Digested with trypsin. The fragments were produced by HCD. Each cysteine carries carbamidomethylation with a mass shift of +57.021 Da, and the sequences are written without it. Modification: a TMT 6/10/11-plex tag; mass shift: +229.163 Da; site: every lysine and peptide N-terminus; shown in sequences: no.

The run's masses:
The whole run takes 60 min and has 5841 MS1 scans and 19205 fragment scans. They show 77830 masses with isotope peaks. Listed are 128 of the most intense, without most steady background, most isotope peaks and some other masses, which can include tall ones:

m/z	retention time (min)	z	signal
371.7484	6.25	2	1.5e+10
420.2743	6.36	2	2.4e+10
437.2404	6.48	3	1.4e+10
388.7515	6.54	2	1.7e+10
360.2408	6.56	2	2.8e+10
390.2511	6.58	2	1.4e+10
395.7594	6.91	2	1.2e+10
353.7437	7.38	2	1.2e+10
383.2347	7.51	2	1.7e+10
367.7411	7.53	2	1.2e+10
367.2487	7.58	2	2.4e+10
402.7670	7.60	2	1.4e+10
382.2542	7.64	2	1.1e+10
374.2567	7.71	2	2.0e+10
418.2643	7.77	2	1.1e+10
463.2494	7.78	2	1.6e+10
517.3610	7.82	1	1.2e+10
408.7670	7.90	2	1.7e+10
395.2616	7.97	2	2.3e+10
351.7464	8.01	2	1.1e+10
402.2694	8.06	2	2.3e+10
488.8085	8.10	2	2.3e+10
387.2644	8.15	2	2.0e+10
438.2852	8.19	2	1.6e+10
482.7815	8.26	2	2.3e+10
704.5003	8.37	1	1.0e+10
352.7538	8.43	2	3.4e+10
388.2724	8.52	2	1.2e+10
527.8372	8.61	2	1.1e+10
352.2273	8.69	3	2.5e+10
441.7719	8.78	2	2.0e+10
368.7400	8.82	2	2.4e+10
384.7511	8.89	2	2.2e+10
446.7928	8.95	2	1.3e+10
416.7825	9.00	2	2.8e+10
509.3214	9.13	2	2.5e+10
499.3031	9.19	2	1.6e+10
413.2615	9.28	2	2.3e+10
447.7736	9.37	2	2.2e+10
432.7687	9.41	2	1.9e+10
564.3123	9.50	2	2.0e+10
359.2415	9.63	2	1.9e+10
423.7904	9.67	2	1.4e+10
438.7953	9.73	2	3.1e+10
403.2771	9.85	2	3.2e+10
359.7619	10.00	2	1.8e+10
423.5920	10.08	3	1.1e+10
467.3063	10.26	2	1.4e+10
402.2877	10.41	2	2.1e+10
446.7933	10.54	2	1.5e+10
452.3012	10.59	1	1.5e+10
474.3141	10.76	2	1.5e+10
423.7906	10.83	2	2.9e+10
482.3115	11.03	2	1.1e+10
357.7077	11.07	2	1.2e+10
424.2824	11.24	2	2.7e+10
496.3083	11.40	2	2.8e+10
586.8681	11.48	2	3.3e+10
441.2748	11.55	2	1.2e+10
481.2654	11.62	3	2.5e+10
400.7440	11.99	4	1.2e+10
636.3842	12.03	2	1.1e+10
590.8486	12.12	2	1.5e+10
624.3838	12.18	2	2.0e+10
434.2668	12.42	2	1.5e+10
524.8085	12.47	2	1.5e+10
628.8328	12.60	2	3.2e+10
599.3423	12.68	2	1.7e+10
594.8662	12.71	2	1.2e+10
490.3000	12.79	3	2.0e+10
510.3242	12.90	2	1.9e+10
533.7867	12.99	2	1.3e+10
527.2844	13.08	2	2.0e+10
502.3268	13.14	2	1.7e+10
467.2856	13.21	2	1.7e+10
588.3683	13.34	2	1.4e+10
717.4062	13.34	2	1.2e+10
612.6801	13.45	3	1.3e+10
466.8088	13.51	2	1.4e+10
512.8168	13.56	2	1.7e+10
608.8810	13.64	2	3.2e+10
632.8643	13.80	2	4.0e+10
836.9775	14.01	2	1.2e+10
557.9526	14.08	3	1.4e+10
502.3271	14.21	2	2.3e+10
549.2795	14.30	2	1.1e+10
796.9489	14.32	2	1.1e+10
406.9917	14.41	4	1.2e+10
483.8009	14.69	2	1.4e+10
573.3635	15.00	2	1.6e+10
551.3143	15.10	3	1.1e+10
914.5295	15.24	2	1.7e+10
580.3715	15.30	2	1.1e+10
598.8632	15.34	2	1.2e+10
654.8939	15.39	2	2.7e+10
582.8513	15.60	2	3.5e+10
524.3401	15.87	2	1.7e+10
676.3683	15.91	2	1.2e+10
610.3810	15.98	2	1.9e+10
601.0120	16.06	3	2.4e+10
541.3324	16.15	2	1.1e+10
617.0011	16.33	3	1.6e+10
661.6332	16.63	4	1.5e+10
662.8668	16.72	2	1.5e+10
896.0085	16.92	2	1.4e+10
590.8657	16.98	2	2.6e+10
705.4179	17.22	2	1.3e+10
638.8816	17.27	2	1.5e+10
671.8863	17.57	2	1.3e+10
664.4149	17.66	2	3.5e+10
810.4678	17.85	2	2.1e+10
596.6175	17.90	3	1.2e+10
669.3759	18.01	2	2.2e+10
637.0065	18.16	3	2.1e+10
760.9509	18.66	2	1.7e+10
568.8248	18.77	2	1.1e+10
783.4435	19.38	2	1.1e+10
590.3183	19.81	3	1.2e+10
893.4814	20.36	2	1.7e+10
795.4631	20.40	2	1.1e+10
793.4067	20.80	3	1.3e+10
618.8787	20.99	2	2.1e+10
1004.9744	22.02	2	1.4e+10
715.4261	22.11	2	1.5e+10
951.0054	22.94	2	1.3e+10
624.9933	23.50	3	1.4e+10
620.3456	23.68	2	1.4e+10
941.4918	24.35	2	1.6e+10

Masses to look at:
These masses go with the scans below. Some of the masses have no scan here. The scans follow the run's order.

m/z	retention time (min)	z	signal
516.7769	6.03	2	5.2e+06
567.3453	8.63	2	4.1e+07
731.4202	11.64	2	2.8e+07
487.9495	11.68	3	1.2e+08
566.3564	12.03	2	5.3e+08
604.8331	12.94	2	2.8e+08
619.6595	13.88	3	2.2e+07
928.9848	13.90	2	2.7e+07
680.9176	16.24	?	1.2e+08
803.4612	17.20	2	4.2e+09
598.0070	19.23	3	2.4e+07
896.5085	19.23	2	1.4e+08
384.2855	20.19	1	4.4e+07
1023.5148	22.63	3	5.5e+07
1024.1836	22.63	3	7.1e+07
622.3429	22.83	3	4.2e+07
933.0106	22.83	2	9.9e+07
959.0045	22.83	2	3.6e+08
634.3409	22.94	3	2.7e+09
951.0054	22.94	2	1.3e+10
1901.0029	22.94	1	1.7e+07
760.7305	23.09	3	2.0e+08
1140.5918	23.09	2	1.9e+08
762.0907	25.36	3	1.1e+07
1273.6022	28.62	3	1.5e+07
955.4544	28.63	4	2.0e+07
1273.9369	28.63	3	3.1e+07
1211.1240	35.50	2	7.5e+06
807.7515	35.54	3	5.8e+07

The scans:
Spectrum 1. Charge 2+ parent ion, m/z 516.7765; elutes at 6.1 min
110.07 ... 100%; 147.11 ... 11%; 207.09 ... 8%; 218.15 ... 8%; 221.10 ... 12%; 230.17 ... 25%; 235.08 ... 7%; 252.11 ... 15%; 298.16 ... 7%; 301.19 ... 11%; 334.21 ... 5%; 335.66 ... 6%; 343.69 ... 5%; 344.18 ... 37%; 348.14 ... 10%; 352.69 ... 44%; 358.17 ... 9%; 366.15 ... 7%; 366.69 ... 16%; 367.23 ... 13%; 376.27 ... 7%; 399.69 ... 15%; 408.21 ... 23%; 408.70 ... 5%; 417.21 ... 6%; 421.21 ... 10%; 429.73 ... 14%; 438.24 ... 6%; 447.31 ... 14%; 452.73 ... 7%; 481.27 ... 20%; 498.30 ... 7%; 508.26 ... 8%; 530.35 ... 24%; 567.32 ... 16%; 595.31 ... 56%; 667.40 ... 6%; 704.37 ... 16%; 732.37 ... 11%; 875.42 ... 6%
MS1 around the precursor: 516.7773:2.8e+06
Annotated peaks: none
ID: none found

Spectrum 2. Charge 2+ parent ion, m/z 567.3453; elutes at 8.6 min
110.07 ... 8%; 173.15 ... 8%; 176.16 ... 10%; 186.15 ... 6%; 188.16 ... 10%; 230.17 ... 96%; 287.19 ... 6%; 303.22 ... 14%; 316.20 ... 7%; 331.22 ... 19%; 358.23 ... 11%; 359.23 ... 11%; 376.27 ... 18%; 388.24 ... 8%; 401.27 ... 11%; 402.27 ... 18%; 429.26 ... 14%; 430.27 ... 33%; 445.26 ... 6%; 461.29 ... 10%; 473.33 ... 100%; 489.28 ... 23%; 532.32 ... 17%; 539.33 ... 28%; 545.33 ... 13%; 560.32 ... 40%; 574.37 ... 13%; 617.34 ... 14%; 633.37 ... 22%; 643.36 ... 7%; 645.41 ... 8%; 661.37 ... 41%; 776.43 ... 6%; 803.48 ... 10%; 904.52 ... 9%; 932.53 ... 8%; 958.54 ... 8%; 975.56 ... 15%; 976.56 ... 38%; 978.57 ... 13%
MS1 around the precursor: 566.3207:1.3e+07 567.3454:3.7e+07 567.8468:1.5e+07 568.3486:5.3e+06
Annotated peaks:
m/z 230.17: tag ion
m/z 303.22: a1
m/z 331.22: b1
m/z 376.27: y1
m/z 461.29: a3
m/z 473.33: y2
m/z 489.28: b3
m/z 532.32: a4
m/z 560.32: b4
m/z 574.37: y3
m/z 633.37: a5
m/z 643.36: b5-H2O
m/z 645.41: y4
m/z 661.37: b5
m/z 803.48: y6
ID: TASATPK
Certainty: uncertain, 60%
Runners-up: TASAPTK (outside chance, 15%)

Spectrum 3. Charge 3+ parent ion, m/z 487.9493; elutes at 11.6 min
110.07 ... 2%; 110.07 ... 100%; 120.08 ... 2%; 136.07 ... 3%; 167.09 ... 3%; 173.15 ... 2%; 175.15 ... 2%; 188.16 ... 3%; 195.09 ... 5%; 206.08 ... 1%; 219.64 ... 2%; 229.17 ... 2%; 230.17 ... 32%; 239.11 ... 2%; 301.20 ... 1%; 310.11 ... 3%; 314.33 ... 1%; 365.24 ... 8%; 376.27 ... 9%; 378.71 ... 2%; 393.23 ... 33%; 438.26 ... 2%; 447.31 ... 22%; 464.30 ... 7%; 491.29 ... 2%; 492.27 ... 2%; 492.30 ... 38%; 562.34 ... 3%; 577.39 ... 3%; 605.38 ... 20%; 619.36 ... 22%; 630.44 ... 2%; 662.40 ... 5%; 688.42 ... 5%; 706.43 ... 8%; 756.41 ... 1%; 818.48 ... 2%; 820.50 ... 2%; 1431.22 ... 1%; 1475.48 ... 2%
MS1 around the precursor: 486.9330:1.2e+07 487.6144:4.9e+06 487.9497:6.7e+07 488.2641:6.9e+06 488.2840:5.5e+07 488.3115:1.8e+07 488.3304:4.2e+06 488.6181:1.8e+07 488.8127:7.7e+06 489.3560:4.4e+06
Annotated peaks:
m/z 110.07: immonium H
m/z 136.07: immonium Y
m/z 167.09: HG-CO internal
m/z 195.09: HG internal
m/z 230.17: tag ion
m/z 239.11: TH internal
m/z 310.11: HGD internal
m/z 365.24: a1
m/z 376.27: y1
m/z 378.71: y5^2
m/z 393.23: b1
m/z 447.31: y2
m/z 464.30: a2
m/z 492.30: b2
m/z 562.34: y3
m/z 577.39: a3
m/z 605.38: b3
m/z 619.36: y4
m/z 688.42: b4-H2O
m/z 706.43: b4
m/z 756.41: y5
ID: YVITHGDAK
Certainty: secure, 99%
Runners-up: none close

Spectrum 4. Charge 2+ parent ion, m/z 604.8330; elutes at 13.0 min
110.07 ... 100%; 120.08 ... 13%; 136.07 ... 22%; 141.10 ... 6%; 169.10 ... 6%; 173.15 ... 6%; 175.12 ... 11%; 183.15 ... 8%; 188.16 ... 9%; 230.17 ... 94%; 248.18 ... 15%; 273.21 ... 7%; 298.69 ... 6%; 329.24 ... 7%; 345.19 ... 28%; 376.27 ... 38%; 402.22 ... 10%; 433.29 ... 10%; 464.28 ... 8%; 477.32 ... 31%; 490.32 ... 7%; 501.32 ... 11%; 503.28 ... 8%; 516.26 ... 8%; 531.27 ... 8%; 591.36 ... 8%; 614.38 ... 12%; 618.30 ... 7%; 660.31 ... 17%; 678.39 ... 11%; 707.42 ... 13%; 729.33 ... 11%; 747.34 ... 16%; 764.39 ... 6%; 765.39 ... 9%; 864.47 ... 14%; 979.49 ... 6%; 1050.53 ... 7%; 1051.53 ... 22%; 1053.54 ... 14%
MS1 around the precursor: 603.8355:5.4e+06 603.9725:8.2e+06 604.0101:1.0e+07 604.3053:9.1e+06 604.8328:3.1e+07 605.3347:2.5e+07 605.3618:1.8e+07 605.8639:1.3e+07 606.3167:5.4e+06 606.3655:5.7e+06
Annotated peaks:
m/z 230.17: tag ion
m/z 345.19: b1
m/z 376.27: y1
m/z 433.29: y2
m/z 503.28: a2
m/z 531.27: b2
m/z 591.36: y4
m/z 618.30: b3
m/z 678.39: y5
m/z 864.47: y6
ID: DWSGTGK
Certainty: secure, 99%
Runners-up: none close

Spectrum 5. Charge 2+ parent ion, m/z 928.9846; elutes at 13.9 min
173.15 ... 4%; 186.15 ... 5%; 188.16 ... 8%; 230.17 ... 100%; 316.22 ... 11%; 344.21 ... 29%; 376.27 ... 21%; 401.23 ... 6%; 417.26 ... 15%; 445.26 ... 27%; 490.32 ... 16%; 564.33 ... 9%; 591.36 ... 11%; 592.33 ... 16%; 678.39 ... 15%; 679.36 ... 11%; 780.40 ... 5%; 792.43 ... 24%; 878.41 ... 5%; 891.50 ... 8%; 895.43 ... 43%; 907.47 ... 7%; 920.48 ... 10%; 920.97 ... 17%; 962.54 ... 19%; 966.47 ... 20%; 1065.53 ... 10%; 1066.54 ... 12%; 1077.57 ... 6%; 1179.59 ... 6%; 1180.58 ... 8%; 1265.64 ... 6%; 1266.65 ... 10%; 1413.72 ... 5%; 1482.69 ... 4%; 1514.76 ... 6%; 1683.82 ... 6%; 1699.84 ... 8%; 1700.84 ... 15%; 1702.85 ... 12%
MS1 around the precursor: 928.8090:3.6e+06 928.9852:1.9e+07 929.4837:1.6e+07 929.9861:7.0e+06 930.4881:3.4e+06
Annotated peaks:
m/z 230.17: tag ion
m/z 316.22: a1
m/z 344.21: b1
m/z 376.27: y1
m/z 417.26: a2
m/z 445.26: b2
m/z 490.32: y2
m/z 564.33: a3
m/z 591.36: y3
m/z 592.33: b3
m/z 678.39: y4
m/z 679.36: b4
m/z 780.40: b5
m/z 792.43: y5
m/z 878.41: b6-NH3
m/z 891.50: y6
m/z 895.43: b6
m/z 920.48: parent-NH3^2
m/z 920.97: parent-NH3^2 isotope
m/z 962.54: y7
m/z 966.47: b7
m/z 1065.53: b8
m/z 1066.54: b8 isotope
m/z 1077.57: y8
m/z 1265.64: y10
ID: NTFSTDAVNSTNK
Certainty: secure, 99%
Runners-up: none close

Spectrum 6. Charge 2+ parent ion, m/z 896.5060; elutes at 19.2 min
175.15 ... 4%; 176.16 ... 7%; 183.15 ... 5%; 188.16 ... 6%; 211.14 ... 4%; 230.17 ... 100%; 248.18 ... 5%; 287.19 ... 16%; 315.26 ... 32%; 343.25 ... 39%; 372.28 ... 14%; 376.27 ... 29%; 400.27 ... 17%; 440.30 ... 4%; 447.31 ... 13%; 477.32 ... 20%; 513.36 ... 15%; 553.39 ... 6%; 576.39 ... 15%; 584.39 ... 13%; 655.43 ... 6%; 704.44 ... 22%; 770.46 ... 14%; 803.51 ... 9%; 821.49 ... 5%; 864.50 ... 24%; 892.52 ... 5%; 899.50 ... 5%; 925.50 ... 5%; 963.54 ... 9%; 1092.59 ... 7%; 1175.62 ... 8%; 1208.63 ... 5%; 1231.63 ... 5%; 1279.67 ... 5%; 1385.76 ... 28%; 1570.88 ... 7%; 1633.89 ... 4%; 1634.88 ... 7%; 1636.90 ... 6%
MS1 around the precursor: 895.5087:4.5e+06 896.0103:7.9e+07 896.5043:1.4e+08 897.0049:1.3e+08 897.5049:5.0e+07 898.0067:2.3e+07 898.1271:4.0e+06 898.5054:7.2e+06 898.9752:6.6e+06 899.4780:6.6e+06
Annotated peaks:
m/z 230.17: tag ion
m/z 315.26: a1
m/z 343.25: b1
m/z 376.27: y1
m/z 440.30: b2
m/z 477.32: y2
m/z 553.39: b3
m/z 576.39: y3
m/z 704.44: y4
m/z 803.51: y5
m/z 864.50: parent-CH4SO^2
m/z 925.50: b6-CH4SO
m/z 963.54: y6
m/z 1092.59: y7
m/z 1175.62: y8-CH4SO
m/z 1385.76: y10-CH4SO
ID: LPLM[Oxidation]ECVQVTK
Certainty: secure, 99%
Runners-up: none close

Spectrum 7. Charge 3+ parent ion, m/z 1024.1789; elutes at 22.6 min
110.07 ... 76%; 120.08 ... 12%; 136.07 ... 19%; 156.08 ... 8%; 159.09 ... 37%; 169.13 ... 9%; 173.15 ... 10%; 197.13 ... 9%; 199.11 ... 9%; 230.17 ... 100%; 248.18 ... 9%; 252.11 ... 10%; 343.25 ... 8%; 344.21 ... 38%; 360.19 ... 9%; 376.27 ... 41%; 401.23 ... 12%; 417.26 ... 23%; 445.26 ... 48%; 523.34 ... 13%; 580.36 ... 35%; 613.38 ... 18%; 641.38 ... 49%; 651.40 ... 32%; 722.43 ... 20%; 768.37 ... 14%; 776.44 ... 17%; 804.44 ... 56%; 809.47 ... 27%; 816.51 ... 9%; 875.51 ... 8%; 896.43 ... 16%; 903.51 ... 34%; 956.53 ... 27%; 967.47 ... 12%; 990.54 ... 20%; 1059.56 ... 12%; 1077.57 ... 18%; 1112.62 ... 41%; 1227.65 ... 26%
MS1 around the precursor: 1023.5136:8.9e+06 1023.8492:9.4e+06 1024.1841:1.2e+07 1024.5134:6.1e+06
Annotated peaks:
m/z 110.07: immonium H
m/z 120.08: immonium F
m/z 136.07: immonium Y
m/z 159.09: immonium W
m/z 169.13: PV-CO internal
m/z 197.13: PV internal
m/z 199.11: TP internal
m/z 230.17: tag ion
m/z 252.11: NH internal
m/z 344.21: b1
m/z 360.19: PVY internal
m/z 376.27: y1
m/z 417.26: a2
m/z 445.26: b2
m/z 523.34: y2
m/z 580.36: y3
m/z 613.38: a4
m/z 641.38: b4
m/z 651.40: y4
m/z 722.43: y5
m/z 776.44: a5
m/z 804.44: b5
m/z 809.47: y6
m/z 875.51: a6
m/z 903.51: b6
m/z 956.53: y7
m/z 990.54: b7
m/z 1059.56: b8-H2O
m/z 1077.57: b8
m/z 1112.62: y9
m/z 1227.65: y10
ID: NTPVYVSSPTWENHN[Deamidated]GVFSAAGFK selected as M+2
Certainty: probable, 90%
Runners-up: none close

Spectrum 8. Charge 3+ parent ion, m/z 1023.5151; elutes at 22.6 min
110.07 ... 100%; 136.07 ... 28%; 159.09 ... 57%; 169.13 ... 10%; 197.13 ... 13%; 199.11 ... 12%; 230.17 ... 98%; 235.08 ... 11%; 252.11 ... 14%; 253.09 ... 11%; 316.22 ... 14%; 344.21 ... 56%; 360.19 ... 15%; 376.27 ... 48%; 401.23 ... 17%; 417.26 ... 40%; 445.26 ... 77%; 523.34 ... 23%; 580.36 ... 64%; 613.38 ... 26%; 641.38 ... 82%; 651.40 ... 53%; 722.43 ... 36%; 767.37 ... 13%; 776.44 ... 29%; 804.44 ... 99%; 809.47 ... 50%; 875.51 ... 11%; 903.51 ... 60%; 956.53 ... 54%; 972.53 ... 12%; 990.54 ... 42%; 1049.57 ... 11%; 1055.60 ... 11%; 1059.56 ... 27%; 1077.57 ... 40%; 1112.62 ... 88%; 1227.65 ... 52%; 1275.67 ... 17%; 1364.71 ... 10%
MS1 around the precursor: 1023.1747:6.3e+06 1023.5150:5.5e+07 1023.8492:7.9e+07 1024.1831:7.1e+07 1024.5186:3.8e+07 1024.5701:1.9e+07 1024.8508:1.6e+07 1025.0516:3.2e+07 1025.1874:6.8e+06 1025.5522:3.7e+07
Annotated peaks:
m/z 110.07: immonium H
m/z 136.07: immonium Y
m/z 159.09: immonium W
m/z 169.13: PV-CO internal
m/z 197.13: PV internal
m/z 199.11: TP internal
m/z 230.17: tag ion
m/z 252.11: NH internal
m/z 253.09: HN[Deamidated] internal
m/z 316.22: a1
m/z 344.21: b1
m/z 360.19: PVY internal
m/z 376.27: y1
m/z 417.26: a2
m/z 445.26: b2
m/z 523.34: y2
m/z 580.36: y3
m/z 613.38: a4
m/z 641.38: b4
m/z 651.40: y4
m/z 722.43: y5
m/z 776.44: a5
m/z 804.44: b5
m/z 809.47: y6
m/z 875.51: a6
m/z 903.51: b6
m/z 956.53: y7
m/z 972.53: b7-H2O
m/z 990.54: b7
m/z 1049.57: a8
m/z 1055.60: y8
m/z 1059.56: b8-H2O
m/z 1077.57: b8
m/z 1112.62: y9
m/z 1227.65: y10
m/z 1275.67: b10
m/z 1364.71: y11
ID: NTPVYVSSPTWENHN[Deamidated]GVFSAAGFK
Certainty: secure, 99%
Runners-up: none close

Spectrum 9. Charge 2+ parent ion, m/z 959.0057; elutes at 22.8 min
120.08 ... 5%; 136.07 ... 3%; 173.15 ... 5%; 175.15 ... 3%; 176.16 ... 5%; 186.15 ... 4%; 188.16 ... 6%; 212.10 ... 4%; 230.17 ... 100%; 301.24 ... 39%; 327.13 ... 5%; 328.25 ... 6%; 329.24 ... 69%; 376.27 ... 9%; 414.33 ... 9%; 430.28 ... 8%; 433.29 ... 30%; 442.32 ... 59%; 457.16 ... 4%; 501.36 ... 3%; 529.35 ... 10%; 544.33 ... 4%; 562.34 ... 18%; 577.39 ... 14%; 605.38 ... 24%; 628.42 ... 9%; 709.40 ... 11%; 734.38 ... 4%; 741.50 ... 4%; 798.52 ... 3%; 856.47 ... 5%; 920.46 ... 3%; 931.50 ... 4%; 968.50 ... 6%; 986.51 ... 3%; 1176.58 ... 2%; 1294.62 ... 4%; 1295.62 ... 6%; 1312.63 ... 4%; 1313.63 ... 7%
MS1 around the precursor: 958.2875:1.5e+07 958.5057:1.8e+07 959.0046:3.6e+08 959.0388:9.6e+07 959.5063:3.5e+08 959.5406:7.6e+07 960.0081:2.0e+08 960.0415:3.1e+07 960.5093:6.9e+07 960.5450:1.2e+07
Annotated peaks: none
ID: no confident match

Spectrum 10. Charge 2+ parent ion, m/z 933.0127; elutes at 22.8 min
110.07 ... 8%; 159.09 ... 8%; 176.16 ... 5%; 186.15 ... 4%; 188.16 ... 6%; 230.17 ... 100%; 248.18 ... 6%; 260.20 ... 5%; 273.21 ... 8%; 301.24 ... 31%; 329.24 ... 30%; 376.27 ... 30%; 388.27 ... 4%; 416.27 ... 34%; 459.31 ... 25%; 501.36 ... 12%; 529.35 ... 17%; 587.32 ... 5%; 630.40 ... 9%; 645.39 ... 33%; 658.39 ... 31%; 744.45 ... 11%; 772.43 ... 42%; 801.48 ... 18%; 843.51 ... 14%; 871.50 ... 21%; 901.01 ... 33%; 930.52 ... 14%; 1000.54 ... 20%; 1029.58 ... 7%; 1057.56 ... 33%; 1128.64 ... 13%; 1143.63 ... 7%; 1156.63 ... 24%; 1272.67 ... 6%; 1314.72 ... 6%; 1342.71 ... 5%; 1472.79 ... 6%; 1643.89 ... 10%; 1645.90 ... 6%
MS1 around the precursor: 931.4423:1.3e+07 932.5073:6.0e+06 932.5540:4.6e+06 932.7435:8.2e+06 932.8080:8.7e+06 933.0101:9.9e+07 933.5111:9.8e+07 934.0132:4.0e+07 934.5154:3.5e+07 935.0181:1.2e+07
Annotated peaks:
m/z 159.09: immonium W
m/z 230.17: tag ion
m/z 301.24: a1
m/z 329.24: b1
m/z 376.27: y1
m/z 388.27: a2
m/z 416.27: b2
m/z 459.31: y2-CH4SO
m/z 501.36: a3
m/z 529.35: b3
m/z 630.40: a4
m/z 645.39: y3-CH4SO
m/z 658.39: b4
m/z 772.43: b5
m/z 801.48: y5-CH4SO
m/z 843.51: a6
m/z 871.50: b6
m/z 901.01: parent-CH4SO^2
m/z 930.52: y6-CH4SO
m/z 1000.54: b7
m/z 1029.58: y7-CH4SO
m/z 1057.56: b8
m/z 1128.64: a9
m/z 1143.63: y8-CH4SO
m/z 1156.63: b9
m/z 1272.67: y9-CH4SO
m/z 1314.72: a10
m/z 1342.71: b10
m/z 1472.79: y11-CH4SO
ID: VSLENVEGVWM[Oxidation]K
Certainty: secure, 99%
Runners-up: none close

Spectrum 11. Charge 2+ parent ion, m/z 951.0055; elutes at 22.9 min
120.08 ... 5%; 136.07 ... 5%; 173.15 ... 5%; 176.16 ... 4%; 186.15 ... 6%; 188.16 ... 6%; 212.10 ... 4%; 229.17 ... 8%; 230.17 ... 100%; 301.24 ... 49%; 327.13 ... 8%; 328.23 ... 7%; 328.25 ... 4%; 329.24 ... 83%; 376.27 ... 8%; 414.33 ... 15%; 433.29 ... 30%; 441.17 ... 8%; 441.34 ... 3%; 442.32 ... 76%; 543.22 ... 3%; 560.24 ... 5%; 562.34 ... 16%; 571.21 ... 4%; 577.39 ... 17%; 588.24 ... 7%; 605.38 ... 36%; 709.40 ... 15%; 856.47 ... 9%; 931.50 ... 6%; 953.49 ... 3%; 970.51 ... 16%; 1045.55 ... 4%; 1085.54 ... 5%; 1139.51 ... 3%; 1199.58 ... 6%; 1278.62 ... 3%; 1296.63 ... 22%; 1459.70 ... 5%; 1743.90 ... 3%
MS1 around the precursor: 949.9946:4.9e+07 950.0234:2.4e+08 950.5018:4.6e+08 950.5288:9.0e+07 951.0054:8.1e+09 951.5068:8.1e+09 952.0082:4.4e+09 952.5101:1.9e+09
Annotated peaks:
m/z 120.08: immonium F
m/z 136.07: immonium Y
m/z 212.10: PN internal
m/z 230.17: tag ion
m/z 301.24: a1
m/z 327.13: PND internal
m/z 329.24: b1
m/z 376.27: y1
m/z 414.33: a2
m/z 433.29: y2
m/z 441.17: PNDN internal
m/z 442.32: b2
m/z 562.34: y3
m/z 577.39: a3
m/z 588.24: PNDNF internal
m/z 605.38: b3
m/z 709.40: y4
m/z 856.47: y5
m/z 931.50: b6
m/z 953.49: y6-NH3
m/z 970.51: y6
m/z 1045.55: b7
m/z 1085.54: y7
m/z 1199.58: y8
m/z 1278.62: y9-H2O
m/z 1296.63: y9
m/z 1459.70: y10
ID: VLYPNDNFFEGK
Certainty: secure, 99%
Runners-up: none close

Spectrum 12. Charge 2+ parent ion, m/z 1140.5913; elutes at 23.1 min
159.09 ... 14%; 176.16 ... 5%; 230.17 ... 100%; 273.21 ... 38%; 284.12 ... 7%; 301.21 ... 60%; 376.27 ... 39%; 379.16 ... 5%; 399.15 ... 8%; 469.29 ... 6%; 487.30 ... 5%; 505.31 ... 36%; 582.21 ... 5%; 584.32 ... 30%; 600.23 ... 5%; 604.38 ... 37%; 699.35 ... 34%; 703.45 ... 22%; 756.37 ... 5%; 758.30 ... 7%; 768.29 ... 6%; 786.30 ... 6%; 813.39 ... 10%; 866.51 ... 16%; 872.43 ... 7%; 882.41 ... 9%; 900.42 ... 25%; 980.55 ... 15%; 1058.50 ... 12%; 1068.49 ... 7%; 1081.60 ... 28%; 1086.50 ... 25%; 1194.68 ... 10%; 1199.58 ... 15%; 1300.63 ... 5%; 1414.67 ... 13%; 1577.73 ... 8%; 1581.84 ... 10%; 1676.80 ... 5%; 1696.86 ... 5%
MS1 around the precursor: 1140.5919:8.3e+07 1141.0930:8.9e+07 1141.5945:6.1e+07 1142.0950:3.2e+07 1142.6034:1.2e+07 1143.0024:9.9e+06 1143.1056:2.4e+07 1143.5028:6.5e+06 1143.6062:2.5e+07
Annotated peaks:
m/z 159.09: immonium W
m/z 230.17: tag ion
m/z 273.21: a1
m/z 284.12: PAD internal
m/z 301.21: b1
m/z 376.27: y1
m/z 379.16: TNY internal
m/z 399.15: PADD internal
m/z 469.29: b3
m/z 487.30: y2-H2O
m/z 505.31: y2
m/z 584.32: b4
m/z 604.38: y3
m/z 699.35: b5
m/z 703.45: y4
m/z 756.37: b6
m/z 813.39: b7
m/z 866.51: y5
m/z 872.43: a8
m/z 882.41: b8-H2O
m/z 900.42: b8
m/z 980.55: y6
m/z 1058.50: a9
m/z 1068.49: b9-H2O
m/z 1081.60: y7
m/z 1086.50: b9
m/z 1194.68: y8
m/z 1199.58: b10
m/z 1300.63: b11
m/z 1414.67: b12
m/z 1577.73: b13
m/z 1581.84: y12
m/z 1676.80: b14
m/z 1696.86: y13
ID: APADDGGSWITNYVVEK
Certainty: secure, 99%
Runners-up: none close

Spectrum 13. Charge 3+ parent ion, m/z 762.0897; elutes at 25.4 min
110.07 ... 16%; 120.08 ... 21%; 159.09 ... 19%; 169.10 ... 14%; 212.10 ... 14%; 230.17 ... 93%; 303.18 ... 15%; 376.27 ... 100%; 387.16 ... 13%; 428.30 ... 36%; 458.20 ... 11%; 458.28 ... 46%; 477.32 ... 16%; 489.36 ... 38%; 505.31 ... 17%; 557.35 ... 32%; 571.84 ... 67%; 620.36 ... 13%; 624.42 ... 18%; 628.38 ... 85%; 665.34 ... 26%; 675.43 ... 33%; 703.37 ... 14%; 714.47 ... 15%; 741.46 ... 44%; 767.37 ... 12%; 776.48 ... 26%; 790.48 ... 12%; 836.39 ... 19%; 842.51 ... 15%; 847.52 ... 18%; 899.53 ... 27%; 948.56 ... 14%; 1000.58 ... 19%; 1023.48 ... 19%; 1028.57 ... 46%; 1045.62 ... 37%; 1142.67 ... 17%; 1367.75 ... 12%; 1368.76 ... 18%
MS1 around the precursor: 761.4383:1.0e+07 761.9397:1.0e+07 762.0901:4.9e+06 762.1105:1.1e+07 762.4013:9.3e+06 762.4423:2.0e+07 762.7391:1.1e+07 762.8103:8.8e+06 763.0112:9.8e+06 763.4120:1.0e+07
Annotated peaks:
m/z 230.17: tag ion
m/z 303.18: y3
m/z 428.30: b2
m/z 624.42: b4
m/z 703.37: y7
ID: VVPVNGQELTTTITALDAGR
Certainty: probable, 90%
Runners-up: none close

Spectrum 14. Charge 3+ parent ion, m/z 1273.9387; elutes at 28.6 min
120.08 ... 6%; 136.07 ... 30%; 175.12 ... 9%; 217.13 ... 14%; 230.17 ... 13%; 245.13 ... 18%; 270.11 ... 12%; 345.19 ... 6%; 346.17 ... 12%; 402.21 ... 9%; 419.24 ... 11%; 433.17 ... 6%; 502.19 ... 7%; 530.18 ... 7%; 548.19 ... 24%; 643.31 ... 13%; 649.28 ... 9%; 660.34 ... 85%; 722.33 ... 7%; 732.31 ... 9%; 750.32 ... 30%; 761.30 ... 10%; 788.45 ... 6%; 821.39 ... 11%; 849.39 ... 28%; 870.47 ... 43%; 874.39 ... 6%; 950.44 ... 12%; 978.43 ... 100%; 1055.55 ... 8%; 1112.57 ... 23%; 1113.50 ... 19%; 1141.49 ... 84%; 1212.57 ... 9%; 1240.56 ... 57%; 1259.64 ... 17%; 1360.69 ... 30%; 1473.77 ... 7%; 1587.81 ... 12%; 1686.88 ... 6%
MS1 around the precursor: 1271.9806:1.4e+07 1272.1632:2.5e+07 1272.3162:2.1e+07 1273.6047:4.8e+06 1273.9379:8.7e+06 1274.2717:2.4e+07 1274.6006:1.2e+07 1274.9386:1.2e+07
Annotated peaks:
m/z 120.08: immonium F
m/z 136.07: immonium Y
m/z 175.12: y1
m/z 230.17: tag ion
m/z 245.13: y4-NH3^2
m/z 270.11: PGD internal
m/z 345.19: b1
m/z 346.17: PFT internal
m/z 402.21: b2
m/z 419.24: y3
m/z 433.17: PGDY internal
m/z 548.19: PGDYD internal
m/z 643.31: y6-NH3
m/z 649.28: b4
m/z 660.34: y6
m/z 722.33: a5
m/z 732.31: b5-H2O
m/z 750.32: b5
m/z 821.39: a6
m/z 849.39: b6
m/z 870.47: y8
m/z 950.44: a7
m/z 978.43: b7
m/z 1055.55: y10
m/z 1112.57: y11
m/z 1113.50: a8
m/z 1141.49: b8
m/z 1212.57: a9
m/z 1240.56: b9
m/z 1259.64: y12
m/z 1360.69: y13
m/z 1473.77: y14
m/z 1587.81: y15
m/z 1686.88: y16
ID: DGSCTVEYVPFTPGDYDVNITFGGQPIPGSPFR selected as M+1
Certainty: secure, 99%
Runners-up: none close

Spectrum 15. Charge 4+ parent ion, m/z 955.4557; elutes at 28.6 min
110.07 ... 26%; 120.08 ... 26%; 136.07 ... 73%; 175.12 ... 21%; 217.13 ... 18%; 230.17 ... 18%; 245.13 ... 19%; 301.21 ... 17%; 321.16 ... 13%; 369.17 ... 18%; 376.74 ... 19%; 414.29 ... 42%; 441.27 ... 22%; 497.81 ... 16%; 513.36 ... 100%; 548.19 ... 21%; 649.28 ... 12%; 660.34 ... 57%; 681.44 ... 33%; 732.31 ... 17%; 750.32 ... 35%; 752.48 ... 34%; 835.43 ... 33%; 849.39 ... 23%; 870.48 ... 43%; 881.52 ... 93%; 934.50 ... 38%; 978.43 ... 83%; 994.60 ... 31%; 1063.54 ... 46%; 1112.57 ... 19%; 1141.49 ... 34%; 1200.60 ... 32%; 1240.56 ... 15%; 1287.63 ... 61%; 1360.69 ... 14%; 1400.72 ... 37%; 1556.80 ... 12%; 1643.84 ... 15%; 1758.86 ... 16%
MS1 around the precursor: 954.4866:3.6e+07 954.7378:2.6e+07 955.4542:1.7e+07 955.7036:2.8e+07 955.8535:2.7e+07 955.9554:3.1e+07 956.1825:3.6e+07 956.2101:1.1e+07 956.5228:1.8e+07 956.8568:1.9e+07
Annotated peaks:
m/z 120.08: immonium F
m/z 136.07: immonium Y
m/z 175.12: y1
m/z 230.17: tag ion
m/z 245.13: y4-NH3^2
m/z 548.19: PGDYD internal
m/z 649.28: b4
m/z 660.34: y6
m/z 732.31: b5-H2O
m/z 750.32: b5
m/z 835.43: y16-NH3^2
m/z 849.39: b6
m/z 870.48: y8
m/z 978.43: b7
m/z 1112.57: y11
m/z 1141.49: b8
m/z 1240.56: b9
m/z 1360.69: y13
ID: DGSCTVEYVPFTPGDYDVNITFGGQPIPGSPFR
Certainty: probable, 90%
Runners-up: none close
Probably mixed in: ALVPAAELLDSGVISHEVYQQLQR, 3+, precursor 955.85. Ions: b2 414.29, b3 513.36, b5 681.44, b6 752.48, b7 881.52, y7 934.50, b8 994.60, y8 1063.54, y9 1200.60, y10 1287.63, y11 1400.72, y13 1556.80, y14 1643.84, y15 1758.86

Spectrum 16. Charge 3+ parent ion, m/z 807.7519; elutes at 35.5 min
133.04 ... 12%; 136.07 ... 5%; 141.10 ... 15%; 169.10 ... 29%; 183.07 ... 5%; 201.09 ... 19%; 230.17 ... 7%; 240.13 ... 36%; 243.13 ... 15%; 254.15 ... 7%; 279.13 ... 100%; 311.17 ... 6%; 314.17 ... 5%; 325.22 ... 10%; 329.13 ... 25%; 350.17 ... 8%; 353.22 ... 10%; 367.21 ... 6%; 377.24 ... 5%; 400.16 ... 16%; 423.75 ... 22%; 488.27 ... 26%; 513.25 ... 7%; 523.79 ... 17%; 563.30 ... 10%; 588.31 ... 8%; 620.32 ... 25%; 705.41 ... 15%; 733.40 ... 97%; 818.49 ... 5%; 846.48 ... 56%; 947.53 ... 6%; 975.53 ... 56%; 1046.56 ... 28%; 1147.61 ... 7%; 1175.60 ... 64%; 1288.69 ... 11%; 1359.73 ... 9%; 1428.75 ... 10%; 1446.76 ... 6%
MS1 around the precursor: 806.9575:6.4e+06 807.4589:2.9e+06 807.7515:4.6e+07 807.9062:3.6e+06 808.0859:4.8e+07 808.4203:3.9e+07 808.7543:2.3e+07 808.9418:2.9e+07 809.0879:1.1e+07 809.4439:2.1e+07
Annotated peaks:
m/z 133.04: immonium C(cam)
m/z 136.07: immonium Y
m/z 141.10: PA-CO internal
m/z 169.10: PA internal
m/z 183.07: EA-H2O internal
m/z 201.09: EA internal
m/z 230.17: tag ion
m/z 240.13: PAA internal
m/z 243.13: LE internal
m/z 279.13: y2
m/z 314.17: LEA internal
m/z 329.13: CPA internal
m/z 350.17: y3
m/z 353.22: PAAI internal
m/z 377.24: b1
m/z 400.16: CPAA internal
m/z 563.30: b3
m/z 620.32: b4
m/z 705.41: a5
m/z 733.40: b5
m/z 818.49: a6
m/z 846.48: b6
m/z 947.53: a7
m/z 975.53: b7
m/z 1046.56: b8
m/z 1147.61: a9
m/z 1175.60: b9
m/z 1288.69: b10
m/z 1359.73: b11
m/z 1428.75: b12-H2O
m/z 1446.76: b12
ID: FGEGLLEAELASLCPAAIAPY
Certainty: secure, 99%
Runners-up: none close

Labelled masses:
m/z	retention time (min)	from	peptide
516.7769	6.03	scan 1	unknown
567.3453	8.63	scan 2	TASATPK (uncertain)
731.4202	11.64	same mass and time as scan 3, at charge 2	YVITHGDAK
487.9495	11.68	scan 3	YVITHGDAK
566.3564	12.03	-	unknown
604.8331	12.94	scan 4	DWSGTGK
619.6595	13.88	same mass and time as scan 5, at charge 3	NTFSTDAVNSTNK
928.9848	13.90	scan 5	NTFSTDAVNSTNK
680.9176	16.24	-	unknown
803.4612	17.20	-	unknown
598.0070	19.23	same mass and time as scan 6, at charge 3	LPLM[Oxidation]ECVQVTK
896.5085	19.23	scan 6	LPLM[Oxidation]ECVQVTK
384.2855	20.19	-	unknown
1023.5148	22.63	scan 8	NTPVYVSSPTWENHN[Deamidated]GVFSAAGFK
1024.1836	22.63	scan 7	NTPVYVSSPTWENHN[Deamidated]GVFSAAGFK selected as M+2
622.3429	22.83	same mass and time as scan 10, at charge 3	VSLENVEGVWM[Oxidation]K
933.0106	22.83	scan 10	VSLENVEGVWM[Oxidation]K
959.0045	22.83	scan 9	unknown
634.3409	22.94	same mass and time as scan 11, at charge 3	VLYPNDNFFEGK
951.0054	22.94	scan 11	VLYPNDNFFEGK
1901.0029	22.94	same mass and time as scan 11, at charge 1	VLYPNDNFFEGK
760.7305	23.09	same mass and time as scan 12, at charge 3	APADDGGSWITNYVVEK
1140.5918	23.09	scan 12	APADDGGSWITNYVVEK
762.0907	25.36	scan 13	VVPVNGQELTTTITALDAGR
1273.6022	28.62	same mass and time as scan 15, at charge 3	DGSCTVEYVPFTPGDYDVNITFGGQPIPGSPFR
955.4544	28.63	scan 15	DGSCTVEYVPFTPGDYDVNITFGGQPIPGSPFR
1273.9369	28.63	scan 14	DGSCTVEYVPFTPGDYDVNITFGGQPIPGSPFR selected as M+1
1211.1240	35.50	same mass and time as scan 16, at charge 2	FGEGLLEAELASLCPAAIAPY
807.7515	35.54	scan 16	FGEGLLEAELASLCPAAIAPY